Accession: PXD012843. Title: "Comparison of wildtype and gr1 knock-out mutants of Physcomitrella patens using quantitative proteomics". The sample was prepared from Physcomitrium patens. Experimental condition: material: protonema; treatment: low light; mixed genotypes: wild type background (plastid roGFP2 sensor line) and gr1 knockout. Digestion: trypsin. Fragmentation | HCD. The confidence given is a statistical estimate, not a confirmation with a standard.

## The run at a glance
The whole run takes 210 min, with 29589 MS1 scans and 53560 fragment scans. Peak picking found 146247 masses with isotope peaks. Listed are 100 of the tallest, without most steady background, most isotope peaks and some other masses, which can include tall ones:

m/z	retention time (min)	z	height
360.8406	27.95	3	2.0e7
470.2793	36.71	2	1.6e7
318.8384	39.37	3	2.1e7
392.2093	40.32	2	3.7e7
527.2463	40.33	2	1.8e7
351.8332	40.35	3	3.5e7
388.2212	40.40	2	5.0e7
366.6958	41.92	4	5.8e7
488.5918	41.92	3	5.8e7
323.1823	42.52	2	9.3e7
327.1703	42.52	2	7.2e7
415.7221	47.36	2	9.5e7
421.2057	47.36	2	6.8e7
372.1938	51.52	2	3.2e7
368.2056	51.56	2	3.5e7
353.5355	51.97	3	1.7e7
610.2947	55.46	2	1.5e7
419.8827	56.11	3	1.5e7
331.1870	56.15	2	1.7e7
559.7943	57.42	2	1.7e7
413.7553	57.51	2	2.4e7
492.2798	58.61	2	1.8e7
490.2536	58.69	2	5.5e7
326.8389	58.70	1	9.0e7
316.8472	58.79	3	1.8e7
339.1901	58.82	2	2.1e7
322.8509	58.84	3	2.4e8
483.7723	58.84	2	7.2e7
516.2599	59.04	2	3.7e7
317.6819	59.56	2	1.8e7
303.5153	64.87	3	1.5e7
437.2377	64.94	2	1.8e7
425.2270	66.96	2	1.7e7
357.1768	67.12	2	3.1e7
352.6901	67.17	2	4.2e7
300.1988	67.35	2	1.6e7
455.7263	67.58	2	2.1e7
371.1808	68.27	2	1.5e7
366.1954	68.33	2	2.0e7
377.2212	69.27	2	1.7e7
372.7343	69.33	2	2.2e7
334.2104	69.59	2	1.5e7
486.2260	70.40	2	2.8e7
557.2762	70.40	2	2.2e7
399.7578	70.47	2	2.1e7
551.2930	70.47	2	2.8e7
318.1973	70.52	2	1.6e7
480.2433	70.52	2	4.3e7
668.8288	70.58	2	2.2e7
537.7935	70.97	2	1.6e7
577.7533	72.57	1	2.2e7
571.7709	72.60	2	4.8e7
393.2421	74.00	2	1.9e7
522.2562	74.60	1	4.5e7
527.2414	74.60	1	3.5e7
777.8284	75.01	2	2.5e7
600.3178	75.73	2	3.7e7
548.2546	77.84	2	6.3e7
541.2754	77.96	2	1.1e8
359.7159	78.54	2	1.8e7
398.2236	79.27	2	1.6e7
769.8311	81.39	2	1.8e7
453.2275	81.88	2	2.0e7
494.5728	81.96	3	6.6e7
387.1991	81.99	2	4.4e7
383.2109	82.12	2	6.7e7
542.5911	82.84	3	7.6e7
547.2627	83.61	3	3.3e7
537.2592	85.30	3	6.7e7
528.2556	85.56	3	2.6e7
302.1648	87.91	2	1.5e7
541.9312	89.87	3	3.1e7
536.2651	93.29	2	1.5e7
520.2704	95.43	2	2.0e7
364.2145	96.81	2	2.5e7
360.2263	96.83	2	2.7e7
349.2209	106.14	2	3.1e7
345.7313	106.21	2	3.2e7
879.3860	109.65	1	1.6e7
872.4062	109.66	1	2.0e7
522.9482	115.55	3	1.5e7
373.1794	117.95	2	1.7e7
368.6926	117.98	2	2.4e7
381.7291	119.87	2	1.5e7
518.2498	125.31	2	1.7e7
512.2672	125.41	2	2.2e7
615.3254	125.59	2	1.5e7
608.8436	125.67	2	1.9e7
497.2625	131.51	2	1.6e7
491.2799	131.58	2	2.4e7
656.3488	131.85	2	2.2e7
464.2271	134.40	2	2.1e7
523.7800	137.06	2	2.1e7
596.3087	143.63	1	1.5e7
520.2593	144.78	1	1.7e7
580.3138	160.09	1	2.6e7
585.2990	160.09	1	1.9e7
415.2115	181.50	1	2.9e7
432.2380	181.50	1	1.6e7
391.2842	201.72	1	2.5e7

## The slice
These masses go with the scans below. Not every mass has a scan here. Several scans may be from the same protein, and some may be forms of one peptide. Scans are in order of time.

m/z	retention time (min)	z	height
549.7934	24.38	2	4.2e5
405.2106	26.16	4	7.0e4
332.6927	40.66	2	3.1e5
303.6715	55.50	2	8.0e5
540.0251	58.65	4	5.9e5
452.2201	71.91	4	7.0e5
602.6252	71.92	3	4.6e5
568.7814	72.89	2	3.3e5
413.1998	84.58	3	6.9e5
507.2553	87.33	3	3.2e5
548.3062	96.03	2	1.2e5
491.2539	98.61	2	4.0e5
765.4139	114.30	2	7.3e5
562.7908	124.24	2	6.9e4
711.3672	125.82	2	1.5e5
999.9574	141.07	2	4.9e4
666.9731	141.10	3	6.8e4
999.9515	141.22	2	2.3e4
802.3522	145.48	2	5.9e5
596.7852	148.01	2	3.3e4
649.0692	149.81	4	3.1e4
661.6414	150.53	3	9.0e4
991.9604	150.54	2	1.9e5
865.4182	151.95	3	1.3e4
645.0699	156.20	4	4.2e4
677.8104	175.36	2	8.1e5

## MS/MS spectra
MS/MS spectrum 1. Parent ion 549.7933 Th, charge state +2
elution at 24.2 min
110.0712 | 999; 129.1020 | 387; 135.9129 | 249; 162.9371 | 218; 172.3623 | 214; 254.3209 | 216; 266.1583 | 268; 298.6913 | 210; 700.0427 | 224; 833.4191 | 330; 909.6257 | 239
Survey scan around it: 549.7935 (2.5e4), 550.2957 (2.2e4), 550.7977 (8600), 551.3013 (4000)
Explained peaks: 110.0712 H immonium | 266.1583 b2 | 833.4191 y7
First choice: KHFPQQSAR
Conf.: very low, 35%
Other contenders: none of these (moderate, 65%)
From: Asparagine synthetase [glutamine-hydrolyzing] (LOC112273559, A0A2K1IVM2), if the peptide is right

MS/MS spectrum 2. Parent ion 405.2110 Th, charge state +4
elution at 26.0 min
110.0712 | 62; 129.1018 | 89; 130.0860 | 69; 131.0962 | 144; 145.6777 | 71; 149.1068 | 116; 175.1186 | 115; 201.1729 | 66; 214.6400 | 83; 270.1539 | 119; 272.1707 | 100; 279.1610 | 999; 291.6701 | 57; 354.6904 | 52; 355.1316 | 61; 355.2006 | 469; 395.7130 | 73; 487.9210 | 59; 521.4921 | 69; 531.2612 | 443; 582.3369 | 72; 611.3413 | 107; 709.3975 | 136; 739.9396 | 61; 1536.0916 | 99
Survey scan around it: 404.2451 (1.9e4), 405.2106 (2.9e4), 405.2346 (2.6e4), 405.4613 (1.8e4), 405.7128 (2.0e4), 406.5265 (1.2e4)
Explained peaks: 175.1186 y1 | 214.6400 y3^2+ | 270.1539 y4-18^2+ | 272.1707 y2 | 279.1610 y4^2+
First choice: (ac)-IIIWNM(ox)TMERPR
Conf.: very low, 35%
Other contenders: (ac)-IIIWNMTM(ox)ERPR (very low, 15%); none of these (low, 50%)
Too few site-determining ions to place the modification firmly.
From: Uncharacterized protein (LOC112283664, A0A7I4A182), if the peptide is right

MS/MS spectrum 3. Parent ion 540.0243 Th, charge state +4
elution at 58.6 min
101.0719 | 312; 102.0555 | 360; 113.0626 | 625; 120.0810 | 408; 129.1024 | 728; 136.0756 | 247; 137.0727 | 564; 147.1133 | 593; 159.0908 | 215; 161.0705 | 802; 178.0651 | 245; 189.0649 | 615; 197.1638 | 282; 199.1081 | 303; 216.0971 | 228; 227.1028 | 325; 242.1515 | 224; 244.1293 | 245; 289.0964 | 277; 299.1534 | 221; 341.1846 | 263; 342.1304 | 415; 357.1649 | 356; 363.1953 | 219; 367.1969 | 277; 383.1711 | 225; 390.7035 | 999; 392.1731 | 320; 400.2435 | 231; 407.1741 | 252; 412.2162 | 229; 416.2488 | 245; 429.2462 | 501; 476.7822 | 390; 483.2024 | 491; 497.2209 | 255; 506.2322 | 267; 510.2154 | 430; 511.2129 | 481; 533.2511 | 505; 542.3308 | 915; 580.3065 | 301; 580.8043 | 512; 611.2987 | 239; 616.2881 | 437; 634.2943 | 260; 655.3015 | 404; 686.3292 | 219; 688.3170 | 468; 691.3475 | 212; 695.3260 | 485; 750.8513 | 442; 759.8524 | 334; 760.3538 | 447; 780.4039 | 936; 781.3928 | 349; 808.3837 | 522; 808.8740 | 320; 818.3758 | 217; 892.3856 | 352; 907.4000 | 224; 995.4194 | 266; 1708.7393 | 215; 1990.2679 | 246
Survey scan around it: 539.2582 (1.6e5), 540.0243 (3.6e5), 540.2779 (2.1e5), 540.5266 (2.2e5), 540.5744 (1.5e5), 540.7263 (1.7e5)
Explained peaks: 101.0719 Q immonium | 102.0555 E immonium | 129.1024 y1-18 | 147.1133 y1 | 342.1304 int PED | 400.2435 y7^2+ | 412.2162 b4-17 | 416.2488 y4 | 429.2462 b4 | 542.3308 b5 | 580.3065 y11^2+ | 686.3292 y13-18^2+ | 750.8513 y14-18^2+ | 759.8524 y14^2+ | 760.3538 y14^2+ isotope | 808.3837 y15^2+
First choice: KTAQLPEDDGTSDVQRPATK
Conf.: high, 90%
From: Phosphoglycerate kinase (LOC112290663, A0A7I4AIP7)

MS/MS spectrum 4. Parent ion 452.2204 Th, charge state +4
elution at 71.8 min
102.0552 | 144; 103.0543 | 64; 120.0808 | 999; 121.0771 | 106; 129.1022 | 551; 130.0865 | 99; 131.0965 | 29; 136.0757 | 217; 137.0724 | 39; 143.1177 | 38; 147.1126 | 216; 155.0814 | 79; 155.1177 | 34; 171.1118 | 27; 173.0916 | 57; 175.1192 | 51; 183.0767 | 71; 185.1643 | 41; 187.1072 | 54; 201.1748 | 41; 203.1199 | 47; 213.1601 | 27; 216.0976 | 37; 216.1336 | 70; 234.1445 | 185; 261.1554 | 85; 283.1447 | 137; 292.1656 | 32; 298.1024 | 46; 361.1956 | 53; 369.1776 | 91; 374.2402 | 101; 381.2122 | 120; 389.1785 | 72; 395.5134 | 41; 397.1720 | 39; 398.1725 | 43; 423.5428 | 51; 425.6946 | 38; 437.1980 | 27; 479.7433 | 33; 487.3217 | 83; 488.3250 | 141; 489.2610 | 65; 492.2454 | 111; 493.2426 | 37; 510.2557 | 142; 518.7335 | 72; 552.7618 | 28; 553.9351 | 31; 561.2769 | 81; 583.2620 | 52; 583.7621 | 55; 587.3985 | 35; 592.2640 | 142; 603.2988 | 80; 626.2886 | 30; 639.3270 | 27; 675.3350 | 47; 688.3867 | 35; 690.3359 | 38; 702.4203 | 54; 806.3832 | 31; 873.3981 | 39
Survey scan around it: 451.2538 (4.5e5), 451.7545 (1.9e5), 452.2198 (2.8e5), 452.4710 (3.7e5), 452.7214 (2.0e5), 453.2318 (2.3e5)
Explained peaks: 102.0552 E immonium | 120.0808 F immonium | 129.1022 y1-18 | 130.0865 y1-17 | 136.0757 Y immonium | 147.1126 y1 | 216.1336 y2-18 | 234.1445 y2 | 283.1447 a2 | 292.1656 int YK | 381.2122 y3 | 492.2454 y4-18 | 510.2557 y4 | 583.2620 b9-18^2+ | 583.7621 b9-18^2+ isotope | 592.2640 b9^2+
First choice: FYKEEEKNDIEFSK
Conf.: high, 90%
From: Phosphoglycerate kinase (LOC112290663, A0A7I4AIP7)

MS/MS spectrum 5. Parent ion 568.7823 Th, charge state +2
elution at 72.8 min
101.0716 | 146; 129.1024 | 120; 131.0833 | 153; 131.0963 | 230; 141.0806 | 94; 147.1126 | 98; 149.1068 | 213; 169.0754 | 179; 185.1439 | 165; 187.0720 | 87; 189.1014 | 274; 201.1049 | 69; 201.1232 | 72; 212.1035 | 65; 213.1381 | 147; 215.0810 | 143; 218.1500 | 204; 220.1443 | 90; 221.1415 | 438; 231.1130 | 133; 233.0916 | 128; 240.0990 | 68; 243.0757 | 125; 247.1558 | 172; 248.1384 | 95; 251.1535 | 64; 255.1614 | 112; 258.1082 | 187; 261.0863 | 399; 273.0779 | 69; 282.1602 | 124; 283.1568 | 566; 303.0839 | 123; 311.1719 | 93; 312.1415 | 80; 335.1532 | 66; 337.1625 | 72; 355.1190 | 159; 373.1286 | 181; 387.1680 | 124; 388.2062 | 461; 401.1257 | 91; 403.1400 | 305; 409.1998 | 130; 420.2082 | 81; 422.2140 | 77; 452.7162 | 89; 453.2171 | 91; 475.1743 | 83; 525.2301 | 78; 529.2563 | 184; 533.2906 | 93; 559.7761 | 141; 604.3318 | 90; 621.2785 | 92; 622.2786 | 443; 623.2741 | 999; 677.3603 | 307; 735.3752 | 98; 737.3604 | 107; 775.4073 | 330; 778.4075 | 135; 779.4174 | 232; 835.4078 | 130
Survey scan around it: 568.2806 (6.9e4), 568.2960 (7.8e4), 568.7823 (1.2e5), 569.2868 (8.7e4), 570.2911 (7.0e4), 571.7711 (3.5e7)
Explained peaks: 101.0716 a1 | 129.1024 y1-18 | 147.1126 y1 | 201.1232 y2-17 | 218.1500 y2 | 248.1384 a2 | 387.1680 b3-17 | 420.2082 y4 | 422.2140 y8-18^2+ | 533.2906 y5 | 559.7761 prec-18^2+ | 604.3318 y6
First choice: QFQEALSDAK
Conf.: high, 90%
From: Phosphoglycerate kinase (LOC112290663, A0A7I4AIP7)

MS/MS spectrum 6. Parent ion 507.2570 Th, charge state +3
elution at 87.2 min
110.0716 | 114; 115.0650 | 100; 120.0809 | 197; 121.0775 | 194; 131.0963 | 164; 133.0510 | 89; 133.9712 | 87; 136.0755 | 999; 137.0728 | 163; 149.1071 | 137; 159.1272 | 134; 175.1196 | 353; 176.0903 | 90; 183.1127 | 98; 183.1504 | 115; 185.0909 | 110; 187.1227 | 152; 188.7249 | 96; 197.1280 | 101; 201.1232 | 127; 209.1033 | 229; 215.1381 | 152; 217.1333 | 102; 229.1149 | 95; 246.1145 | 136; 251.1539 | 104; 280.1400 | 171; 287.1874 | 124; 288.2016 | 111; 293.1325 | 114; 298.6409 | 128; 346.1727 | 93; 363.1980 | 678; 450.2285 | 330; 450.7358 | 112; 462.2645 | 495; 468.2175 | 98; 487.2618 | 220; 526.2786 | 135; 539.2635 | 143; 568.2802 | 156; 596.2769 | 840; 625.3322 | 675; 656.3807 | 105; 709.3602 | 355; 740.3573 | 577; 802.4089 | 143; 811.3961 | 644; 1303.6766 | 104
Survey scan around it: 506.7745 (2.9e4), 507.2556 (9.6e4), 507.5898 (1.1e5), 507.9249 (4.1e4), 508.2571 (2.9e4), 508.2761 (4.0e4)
Explained peaks: 110.0716 H immonium | 136.0755 Y immonium | 175.1196 y1 | 183.1127 int VT-18 | 201.1232 int VT | 209.1033 b2 | 280.1400 b3 | 298.6409 b7^2+ | 346.1727 y3-17 | 363.1980 y3 | 462.2645 y4 | 468.2175 b5 | 539.2635 b6 | 568.2802 y11-18^2+ | 596.2769 b7 | 625.3322 y5 | 709.3602 b8 | 740.3573 y6 | 811.3961 y7
First choice: AHASTAGIADYVTSR
Conf.: very high, 99%
From: Phosphoglycerate kinase (LOC112290663, A0A7I4AIP7)

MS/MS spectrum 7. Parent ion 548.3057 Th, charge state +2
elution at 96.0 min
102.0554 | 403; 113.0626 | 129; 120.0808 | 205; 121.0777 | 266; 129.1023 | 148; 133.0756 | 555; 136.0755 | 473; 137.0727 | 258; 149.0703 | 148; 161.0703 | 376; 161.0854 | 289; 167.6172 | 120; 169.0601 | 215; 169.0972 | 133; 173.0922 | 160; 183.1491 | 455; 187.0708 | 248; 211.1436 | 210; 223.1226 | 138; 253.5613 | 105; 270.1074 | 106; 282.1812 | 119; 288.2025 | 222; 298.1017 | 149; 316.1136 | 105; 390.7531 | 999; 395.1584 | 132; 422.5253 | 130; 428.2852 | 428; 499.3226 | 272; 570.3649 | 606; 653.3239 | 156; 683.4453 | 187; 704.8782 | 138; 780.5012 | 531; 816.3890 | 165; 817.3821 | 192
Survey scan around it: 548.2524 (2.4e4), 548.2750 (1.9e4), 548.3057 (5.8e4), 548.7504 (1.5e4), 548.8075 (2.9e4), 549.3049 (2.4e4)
Explained peaks: 102.0554 a1 | 129.1023 y1-18 | 169.0601 b2-18 | 169.0972 int AP | 183.1491 int PL-28 | 187.0708 b2 | 211.1436 int PL | 282.1812 int PLA | 298.1017 b3-18 | 316.1136 b3 | 390.7531 y8^2+ | 395.1584 b4-18 | 428.2852 y4 | 499.3226 y5 | 570.3649 y6 | 683.4453 y7 | 780.5012 y8
First choice: EGEPLAAPAIK
Conf.: very high, 99%
From: signal peptidase I (LOC112275513, A0A2K1IJE7)

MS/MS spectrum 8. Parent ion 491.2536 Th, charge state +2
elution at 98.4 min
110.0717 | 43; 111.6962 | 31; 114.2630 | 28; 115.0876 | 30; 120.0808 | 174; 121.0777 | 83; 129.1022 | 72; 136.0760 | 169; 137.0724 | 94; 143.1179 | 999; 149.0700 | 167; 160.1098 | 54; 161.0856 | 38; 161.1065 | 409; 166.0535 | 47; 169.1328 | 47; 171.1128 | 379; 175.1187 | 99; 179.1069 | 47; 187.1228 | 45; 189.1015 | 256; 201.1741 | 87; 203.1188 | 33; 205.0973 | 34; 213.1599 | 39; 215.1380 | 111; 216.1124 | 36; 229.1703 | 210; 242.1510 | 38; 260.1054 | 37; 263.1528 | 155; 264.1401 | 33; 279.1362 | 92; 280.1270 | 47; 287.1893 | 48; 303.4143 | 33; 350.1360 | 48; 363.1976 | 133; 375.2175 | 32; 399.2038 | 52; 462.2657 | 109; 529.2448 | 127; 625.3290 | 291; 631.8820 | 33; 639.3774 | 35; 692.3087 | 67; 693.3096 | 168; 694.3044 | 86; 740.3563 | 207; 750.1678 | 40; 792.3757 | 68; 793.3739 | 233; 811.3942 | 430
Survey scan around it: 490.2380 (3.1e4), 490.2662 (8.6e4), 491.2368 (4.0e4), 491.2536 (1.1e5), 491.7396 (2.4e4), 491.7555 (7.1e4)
Compared with scan 6, this peptide measures about 538.26 Da lighter. The peaks in common include that scan's y1, y3, y4, y5, y6 and y7.
Explained peaks: 136.0760 Y immonium | 143.1179 a2 | 171.1128 b2 | 175.1187 y1 | 242.1510 b3 | 350.1360 int ADY | 363.1976 y3 | 462.2657 y4 | 625.3290 y5 | 740.3563 y6 | 811.3942 y7
First choice: GIADYVTSR
Conf.: very high, 99%
From: Phosphoglycerate kinase (LOC112290663, A0A7I4AIP7)

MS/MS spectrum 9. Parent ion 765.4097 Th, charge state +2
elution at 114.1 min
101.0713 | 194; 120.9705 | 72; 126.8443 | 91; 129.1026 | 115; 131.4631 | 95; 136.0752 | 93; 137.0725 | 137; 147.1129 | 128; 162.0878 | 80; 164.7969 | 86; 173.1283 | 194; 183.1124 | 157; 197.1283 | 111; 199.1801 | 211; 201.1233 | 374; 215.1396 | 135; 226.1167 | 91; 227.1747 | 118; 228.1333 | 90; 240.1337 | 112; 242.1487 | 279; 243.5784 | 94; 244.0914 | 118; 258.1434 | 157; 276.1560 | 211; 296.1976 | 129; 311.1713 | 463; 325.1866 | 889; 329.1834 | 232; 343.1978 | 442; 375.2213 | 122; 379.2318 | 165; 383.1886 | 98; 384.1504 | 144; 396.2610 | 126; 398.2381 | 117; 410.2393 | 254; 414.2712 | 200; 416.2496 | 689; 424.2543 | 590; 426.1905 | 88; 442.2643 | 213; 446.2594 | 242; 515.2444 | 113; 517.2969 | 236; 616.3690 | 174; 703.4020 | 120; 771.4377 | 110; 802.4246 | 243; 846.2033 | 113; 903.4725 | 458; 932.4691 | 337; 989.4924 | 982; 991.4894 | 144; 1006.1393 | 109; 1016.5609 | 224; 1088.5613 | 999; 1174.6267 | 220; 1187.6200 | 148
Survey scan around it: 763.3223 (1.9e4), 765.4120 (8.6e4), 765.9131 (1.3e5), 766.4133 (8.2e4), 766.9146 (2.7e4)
Explained peaks: 101.0713 a2 | 129.1026 y1-18 | 147.1129 y1 | 173.1283 int TV-28 | 183.1124 int TV-18 | 197.1283 int IT-18 | 201.1233 int TV | 215.1396 int IT | 242.1487 b3 | 258.1434 y2-18 | 276.1560 y2 | 325.1866 b4-18 | 329.1834 int SVAA | 343.1978 b4 | 375.2213 y3 | 414.2712 a5 | 424.2543 b5-18 | 442.2643 b5 | 446.2594 y4 | 517.2969 y5 | 616.3690 y6 | 703.4020 y7 | 932.4691 y10 | 989.4924 y11 | 1088.5613 y12 | 1187.6200 y13
First choice: GAITVVGGGDSVAAVEK
Conf.: very high, 99%
From: Phosphoglycerate kinase (LOC112290663, A0A7I4AIP7)

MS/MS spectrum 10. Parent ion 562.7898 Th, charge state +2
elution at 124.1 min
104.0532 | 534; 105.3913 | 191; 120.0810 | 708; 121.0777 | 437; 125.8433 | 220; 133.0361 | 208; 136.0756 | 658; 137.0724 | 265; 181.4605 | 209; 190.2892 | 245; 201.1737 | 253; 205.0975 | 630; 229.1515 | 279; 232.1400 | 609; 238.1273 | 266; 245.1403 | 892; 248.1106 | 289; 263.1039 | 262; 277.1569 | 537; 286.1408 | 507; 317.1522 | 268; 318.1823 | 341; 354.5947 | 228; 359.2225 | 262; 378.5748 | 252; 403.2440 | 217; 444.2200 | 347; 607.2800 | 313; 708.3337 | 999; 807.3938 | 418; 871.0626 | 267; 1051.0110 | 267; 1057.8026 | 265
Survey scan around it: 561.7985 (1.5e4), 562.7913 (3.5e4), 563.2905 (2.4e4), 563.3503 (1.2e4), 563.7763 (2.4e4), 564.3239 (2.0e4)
Explained peaks: 120.0810 F immonium | 136.0756 Y immonium | 205.0975 b2 | 232.1400 y2 | 318.1823 b3 | 444.2200 y4 | 607.2800 y5 | 708.3337 y6 | 807.3938 y7
First choice: FGLVTYPDGR
Conf.: very high, 99%
From: NADP-dependent oxidoreductase domain-containing protein (LOC112279284, A9TBB5)

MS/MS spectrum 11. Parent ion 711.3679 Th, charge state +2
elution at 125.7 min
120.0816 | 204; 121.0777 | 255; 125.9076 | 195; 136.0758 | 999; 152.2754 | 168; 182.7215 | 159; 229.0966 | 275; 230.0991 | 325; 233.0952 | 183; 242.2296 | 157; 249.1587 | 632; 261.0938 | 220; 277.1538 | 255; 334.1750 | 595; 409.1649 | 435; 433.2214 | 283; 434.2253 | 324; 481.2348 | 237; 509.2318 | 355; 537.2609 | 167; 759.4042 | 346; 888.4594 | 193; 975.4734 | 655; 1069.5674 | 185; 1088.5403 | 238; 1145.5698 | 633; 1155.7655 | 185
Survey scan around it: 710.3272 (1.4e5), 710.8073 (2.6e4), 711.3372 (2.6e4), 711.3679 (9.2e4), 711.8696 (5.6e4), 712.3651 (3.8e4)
Explained peaks: 136.0758 Y immonium | 249.1587 a2 | 277.1538 b2 | 334.1750 b3 | 759.4042 y7 | 888.4594 y8 | 975.4734 y9 | 1088.5403 y10 | 1145.5698 y11
First choice: YLGLSEASPSEIR
Conf.: high, 90%
From: NADP-dependent oxidoreductase domain-containing protein (LOC112279284, A9TBB5)

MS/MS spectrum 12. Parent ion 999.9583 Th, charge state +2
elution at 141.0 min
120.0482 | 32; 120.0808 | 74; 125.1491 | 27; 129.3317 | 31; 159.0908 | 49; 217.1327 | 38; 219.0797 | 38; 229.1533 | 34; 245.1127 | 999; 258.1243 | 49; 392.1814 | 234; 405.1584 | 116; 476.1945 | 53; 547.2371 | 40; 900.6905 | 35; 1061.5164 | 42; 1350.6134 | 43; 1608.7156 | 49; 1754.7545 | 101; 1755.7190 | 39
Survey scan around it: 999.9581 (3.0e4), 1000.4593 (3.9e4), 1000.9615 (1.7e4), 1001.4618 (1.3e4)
Explained peaks: 120.0808 F immonium | 159.0908 W immonium | 219.0797 int M(ox)A | 245.1127 y2 | 258.1243 b2 | 392.1814 y3 | 405.1584 b3 | 476.1945 b4 | 547.2371 b5
First choice: AWM(ox)AAQDQPHENLVFPE
Conf.: high, 90%
From: Photosystem II D2 protein (psbD, Q6YXN8)

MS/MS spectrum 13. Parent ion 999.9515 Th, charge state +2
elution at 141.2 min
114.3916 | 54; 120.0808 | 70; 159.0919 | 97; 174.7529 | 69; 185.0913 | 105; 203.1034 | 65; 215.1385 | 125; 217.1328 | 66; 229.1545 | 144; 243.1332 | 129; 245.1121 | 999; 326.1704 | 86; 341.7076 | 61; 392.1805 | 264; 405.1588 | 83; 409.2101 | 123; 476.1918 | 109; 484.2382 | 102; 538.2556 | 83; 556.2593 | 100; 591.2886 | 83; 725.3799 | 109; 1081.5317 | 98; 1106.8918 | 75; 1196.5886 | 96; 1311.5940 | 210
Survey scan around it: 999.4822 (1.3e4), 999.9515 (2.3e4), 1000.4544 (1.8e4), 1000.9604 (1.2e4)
Same precursor as scan 12 and at about the same time. Recurring here: scan 12's b3, b4, y2 and y3.
Explained peaks: 120.0808 F immonium | 159.0919 W immonium | 245.1121 y2 | 392.1805 y3 | 405.1588 b3 | 476.1918 b4 | 591.2886 int PHENL | 1081.5317 y9
First choice: AWM(ox)AAQDQPHENLVFPE
Conf.: high, 85%
Other contenders: none of these (very low, 15%)
From: Photosystem II D2 protein (psbD, Q6YXN8)

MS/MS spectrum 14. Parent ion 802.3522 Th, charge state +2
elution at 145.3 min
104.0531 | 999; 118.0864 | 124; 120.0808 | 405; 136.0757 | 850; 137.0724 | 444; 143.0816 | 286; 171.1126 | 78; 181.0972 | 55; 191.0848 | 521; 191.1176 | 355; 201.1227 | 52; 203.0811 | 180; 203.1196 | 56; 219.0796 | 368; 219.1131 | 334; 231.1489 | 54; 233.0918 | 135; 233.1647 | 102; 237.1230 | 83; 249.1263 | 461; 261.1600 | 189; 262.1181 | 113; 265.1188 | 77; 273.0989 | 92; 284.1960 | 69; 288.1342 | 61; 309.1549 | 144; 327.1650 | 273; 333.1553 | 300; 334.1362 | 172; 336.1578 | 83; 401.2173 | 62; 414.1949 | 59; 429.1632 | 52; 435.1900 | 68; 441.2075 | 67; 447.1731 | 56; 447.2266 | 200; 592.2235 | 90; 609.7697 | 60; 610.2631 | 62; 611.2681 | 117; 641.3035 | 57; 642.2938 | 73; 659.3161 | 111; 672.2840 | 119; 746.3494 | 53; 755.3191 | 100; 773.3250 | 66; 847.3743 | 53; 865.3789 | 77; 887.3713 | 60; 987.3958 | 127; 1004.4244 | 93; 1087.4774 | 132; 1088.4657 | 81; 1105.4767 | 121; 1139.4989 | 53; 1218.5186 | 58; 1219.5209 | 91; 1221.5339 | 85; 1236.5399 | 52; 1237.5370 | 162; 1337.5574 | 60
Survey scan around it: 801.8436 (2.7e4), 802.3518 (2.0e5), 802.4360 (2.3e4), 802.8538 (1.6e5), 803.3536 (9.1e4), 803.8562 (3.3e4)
Explained peaks: 104.0531 M immonium | 118.0864 y1 | 120.0808 F immonium | 136.0757 Y immonium | 191.0848 int SM-28 | 191.1176 a2 | 219.0796 int SM | 219.1131 b2 | 237.1230 int TY-28 | 249.1263 y2 | 262.1181 int FN | 265.1188 int TY | 309.1549 int PTQ-18 | 327.1650 int PTQ | 333.1553 b3 | 336.1578 y3 | 414.1949 int PTQS | 441.2075 int NPTQ | 447.1731 int SEET | 641.3035 b6-18 | 642.2938 b6-17 | 659.3161 b6 | 672.2840 int PTQSEE | 746.3494 b7 | 987.3958 b9-17 | 1004.4244 b9 | 1087.4774 b10-18 | 1088.4657 b10-17 | 1105.4767 b10 | 1337.5574 b12-18
First choice: AFNPTQSEETYSMV
Conf.: very high, 99%
From: Photosystem II D2 protein (psbD, Q6YXN8)

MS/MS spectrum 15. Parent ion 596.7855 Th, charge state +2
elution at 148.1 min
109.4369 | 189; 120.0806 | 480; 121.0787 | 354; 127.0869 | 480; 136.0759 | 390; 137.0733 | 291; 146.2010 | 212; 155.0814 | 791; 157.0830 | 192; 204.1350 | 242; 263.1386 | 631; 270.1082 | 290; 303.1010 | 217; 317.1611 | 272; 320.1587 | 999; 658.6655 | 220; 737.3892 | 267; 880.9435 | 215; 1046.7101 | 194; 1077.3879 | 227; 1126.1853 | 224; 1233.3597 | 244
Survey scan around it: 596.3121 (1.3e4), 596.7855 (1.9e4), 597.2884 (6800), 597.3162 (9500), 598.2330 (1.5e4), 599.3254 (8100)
Explained peaks: 120.0806 F immonium | 127.0869 a2 | 137.0733 b2-18 | 155.0814 b2 | 204.1350 y2 | 270.1082 b3 | 317.1611 y6-17^2+ | 737.3892 y7
First choice: GPDWSGLFEGK
Conf.: moderate, 75%
Other contenders: none of these (very low, 25%)
From: Asparagine synthetase [glutamine-hydrolyzing] (LOC112273559, A0A2K1IVM2), if the peptide is right

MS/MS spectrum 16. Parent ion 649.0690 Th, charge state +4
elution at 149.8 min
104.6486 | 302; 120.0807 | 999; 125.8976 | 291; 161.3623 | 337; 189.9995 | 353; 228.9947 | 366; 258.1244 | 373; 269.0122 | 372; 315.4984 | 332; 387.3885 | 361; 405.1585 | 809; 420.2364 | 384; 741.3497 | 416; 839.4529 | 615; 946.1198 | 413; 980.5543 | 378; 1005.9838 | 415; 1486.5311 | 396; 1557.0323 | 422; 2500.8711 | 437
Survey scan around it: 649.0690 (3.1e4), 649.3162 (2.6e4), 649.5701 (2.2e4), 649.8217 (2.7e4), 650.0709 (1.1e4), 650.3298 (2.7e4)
Relative to scan 12, the neutral mass is about 594.34 Da heavier. Shared peaks include that scan's b2 and b3. Moved by the same mass: that scan's y2 to 839.4529 (y7 here).
Explained peaks: 120.0807 F immonium | 258.1244 b2 | 405.1585 b3 | 420.2364 y7^2+ | 839.4529 y7
First choice: AWM(ox)AAQDQPHENLVFPEEVLPR
Conf.: low, 60%
Other contenders: none of these (low, 40%)
From: Photosystem II D2 protein (psbD, Q6YXN8), if the peptide is right

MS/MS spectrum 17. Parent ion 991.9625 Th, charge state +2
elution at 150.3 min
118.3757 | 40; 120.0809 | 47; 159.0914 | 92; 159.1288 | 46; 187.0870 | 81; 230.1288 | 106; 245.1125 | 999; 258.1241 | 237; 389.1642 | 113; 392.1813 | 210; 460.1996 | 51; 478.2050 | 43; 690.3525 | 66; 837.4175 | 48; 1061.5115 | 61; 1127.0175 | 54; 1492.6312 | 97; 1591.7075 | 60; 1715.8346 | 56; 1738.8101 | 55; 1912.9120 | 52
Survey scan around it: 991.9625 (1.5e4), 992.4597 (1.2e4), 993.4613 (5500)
Against scan 12, the neutral mass is about 15.99 Da lighter. Recurring here: scan 12's b2, y2 and y3. Moved by the same mass: scan 12's b3 to 389.1642, b4 to 460.1996.
Explained peaks: 120.0809 F immonium | 159.0914 W immonium | 230.1288 a2 | 245.1125 y2 | 258.1241 b2 | 389.1642 b3 | 392.1813 y3 | 460.1996 b4 | 478.2050 int DQPH | 690.3525 int PHENLV | 1591.7075 b14 | 1738.8101 b15
First choice: AWMAAQDQPHENLVFPE
Conf.: high, 90%
From: Photosystem II D2 protein (psbD, Q6YXN8)

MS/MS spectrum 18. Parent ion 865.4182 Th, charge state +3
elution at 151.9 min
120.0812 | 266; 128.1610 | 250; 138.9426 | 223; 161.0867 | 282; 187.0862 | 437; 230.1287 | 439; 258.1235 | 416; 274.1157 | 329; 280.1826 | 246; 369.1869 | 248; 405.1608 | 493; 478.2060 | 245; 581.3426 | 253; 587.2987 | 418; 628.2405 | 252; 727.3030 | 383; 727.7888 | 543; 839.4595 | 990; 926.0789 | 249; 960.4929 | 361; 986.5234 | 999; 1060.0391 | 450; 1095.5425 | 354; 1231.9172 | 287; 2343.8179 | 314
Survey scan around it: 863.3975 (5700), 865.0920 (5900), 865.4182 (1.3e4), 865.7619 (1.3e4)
Explained peaks: 120.0812 F immonium | 230.1287 a2 | 258.1235 b2 | 405.1608 b3 | 478.2060 int DQPH | 839.4595 y7 | 960.4929 y16^2+ | 986.5234 y8 | 1060.0391 y18^2+ | 1095.5425 y19^2+
First choice: AWM(ox)AAQDQPHEN(deam)LVFPEEVLPR
Conf.: moderate, 75%
Other contenders: AWM(ox)AAQDQ(deam)PHENLVFPEEVLPR (very low, 10%); none of these (very low, 15%)
Too few site-determining ions to place the modification firmly.
From: Photosystem II D2 protein (psbD, Q6YXN8)

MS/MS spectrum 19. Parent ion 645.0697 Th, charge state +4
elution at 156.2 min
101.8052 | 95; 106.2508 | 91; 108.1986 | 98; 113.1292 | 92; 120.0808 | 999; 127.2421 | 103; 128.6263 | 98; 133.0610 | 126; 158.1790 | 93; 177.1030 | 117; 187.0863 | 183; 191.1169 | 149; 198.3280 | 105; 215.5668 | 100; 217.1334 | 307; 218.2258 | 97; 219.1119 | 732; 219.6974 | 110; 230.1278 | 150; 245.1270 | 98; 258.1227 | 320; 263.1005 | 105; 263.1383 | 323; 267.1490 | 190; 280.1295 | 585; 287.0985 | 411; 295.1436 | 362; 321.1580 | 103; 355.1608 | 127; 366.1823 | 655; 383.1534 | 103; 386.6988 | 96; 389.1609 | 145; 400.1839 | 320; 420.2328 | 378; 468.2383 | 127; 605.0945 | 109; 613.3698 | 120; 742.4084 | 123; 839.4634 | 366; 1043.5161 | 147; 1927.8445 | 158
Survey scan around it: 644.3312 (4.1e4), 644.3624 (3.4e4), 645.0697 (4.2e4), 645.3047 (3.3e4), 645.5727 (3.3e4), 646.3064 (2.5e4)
Against scan 17, the neutral mass is about 594.34 Da heavier. Shared peaks include scan 17's b2 and b3. Shifted by that mass: scan 17's y2 to 839.4634 (y7 here).
Explained peaks: 120.0808 F immonium | 230.1278 a2 | 258.1227 b2 | 389.1609 b3 | 420.2328 y7^2+ | 613.3698 y5 | 742.4084 y6 | 839.4634 y7
First choice: AWMAAQDQPHENLVFPEEVLPR
Conf.: low, 60%
Other contenders: none of these (low, 40%)
From: Photosystem II D2 protein (psbD, Q6YXN8), if the peptide is right

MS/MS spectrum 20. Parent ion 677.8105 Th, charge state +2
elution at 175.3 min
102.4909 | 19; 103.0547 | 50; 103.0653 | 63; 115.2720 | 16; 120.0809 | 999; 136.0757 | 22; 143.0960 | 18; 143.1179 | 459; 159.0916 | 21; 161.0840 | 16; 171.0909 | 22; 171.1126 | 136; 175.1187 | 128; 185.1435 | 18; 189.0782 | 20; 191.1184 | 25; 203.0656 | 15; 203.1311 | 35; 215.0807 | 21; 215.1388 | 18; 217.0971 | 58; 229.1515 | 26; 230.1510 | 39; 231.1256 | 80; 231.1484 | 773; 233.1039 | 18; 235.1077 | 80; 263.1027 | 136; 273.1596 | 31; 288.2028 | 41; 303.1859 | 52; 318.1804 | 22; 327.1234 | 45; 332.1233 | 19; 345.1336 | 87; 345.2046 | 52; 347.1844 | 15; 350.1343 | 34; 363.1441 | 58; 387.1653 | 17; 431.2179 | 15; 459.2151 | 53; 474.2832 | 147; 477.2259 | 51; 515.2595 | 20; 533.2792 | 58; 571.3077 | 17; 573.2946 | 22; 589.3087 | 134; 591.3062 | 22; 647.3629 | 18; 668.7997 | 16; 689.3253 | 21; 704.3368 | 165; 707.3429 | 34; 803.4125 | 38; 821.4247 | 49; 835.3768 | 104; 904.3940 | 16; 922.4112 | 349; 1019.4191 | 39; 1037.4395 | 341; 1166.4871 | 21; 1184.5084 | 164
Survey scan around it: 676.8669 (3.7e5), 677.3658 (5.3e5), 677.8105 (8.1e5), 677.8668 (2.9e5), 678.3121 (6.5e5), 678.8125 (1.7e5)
Explained peaks: 120.0809 F immonium | 143.1179 a2 | 159.0916 W immonium | 171.1126 b2 | 175.1187 y1 | 203.0656 int DS | 235.1077 int FD-28 | 263.1027 int FD | 288.2028 y2 | 318.1804 b3 | 332.1233 int FDS-18 | 350.1343 int FDS | 474.2832 y3 | 589.3087 y4 | 668.7997 prec-18^2+ | 704.3368 y5 | 835.3768 y6 | 904.3940 y7-18 | 922.4112 y7 | 1019.4191 y8-18 | 1037.4395 y8 | 1166.4871 y9-18 | 1184.5084 y9
First choice: GLFDSMDDWLR
Conf.: very high, 99%
From: Photosystem II D2 protein (psbD, Q6YXN8)

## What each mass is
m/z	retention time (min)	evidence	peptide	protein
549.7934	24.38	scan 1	KHFPQQSAR (only a guess)	Asparagine synthetase [glutamine-hydrolyzing] (A0A2K1IVM2), if the peptide is right
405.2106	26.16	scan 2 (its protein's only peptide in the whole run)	(ac)-IIIWNM(ox)TMERPR (only a guess)	Uncharacterized protein (A0A7I4A182), if the peptide is right (rests on one peptide)
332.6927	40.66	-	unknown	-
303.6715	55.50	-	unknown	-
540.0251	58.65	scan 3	KTAQLPEDDGTSDVQRPATK	Phosphoglycerate kinase (A0A7I4AIP7)
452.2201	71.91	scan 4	FYKEEEKNDIEFSK	Phosphoglycerate kinase (A0A7I4AIP7)
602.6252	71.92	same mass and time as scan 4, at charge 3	FYKEEEKNDIEFSK	Phosphoglycerate kinase (A0A7I4AIP7)
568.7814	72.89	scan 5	QFQEALSDAK	Phosphoglycerate kinase (A0A7I4AIP7)
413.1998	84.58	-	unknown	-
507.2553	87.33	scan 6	AHASTAGIADYVTSR	Phosphoglycerate kinase (A0A7I4AIP7)
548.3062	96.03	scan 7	EGEPLAAPAIK	signal peptidase I (A0A2K1IJE7)
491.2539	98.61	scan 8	GIADYVTSR	Phosphoglycerate kinase (A0A7I4AIP7)
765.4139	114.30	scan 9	GAITVVGGGDSVAAVEK	Phosphoglycerate kinase (A0A7I4AIP7)
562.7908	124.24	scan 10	FGLVTYPDGR	NADP-dependent oxidoreductase domain-containing protein (A9TBB5)
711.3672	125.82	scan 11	YLGLSEASPSEIR	NADP-dependent oxidoreductase domain-containing protein (A9TBB5)
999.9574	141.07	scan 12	AWM(ox)AAQDQPHENLVFPE	psbD
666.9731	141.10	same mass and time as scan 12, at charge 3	AWM(ox)AAQDQPHENLVFPE	psbD
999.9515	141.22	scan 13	AWM(ox)AAQDQPHENLVFPE	psbD
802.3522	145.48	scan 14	AFNPTQSEETYSMV	psbD
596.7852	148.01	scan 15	GPDWSGLFEGK (uncertain)	Asparagine synthetase [glutamine-hydrolyzing] (A0A2K1IVM2), if the peptide is right
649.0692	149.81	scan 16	AWM(ox)AAQDQPHENLVFPEEVLPR (uncertain)	psbD, if the peptide is right
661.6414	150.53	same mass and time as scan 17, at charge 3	AWMAAQDQPHENLVFPE	psbD
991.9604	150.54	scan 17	AWMAAQDQPHENLVFPE	psbD
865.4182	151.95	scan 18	AWM(ox)AAQDQPHEN(deam)LVFPEEVLPR (site uncertain)	psbD
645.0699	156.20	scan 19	AWMAAQDQPHENLVFPEEVLPR (uncertain)	psbD, if the peptide is right
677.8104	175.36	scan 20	GLFDSMDDWLR	psbD

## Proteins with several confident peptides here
- Scans 3, 4, 5, 6, 8 and 9: 6 peptides of Phosphoglycerate kinase (LOC112290663, A0A7I4AIP7). These scans cover residues 171-190, 315-328, 348-362, 499-508 and 542-558 of its 597 residues.
- Scans 10 and 11: 2 peptides of NADP-dependent oxidoreductase domain-containing protein (LOC112279284, A9TBB5). These scans cover residues 91-100 and 158-170 of its 347 residues.
- Scans 12, 13, 14, 17, 18 and 20: 4 peptides of Photosystem II D2 protein (psbD, Q6YXN8). These scans cover residues 14-24, 235-248 and 328-349 of its 353 residues. Scans 16 and 19 may belong here too.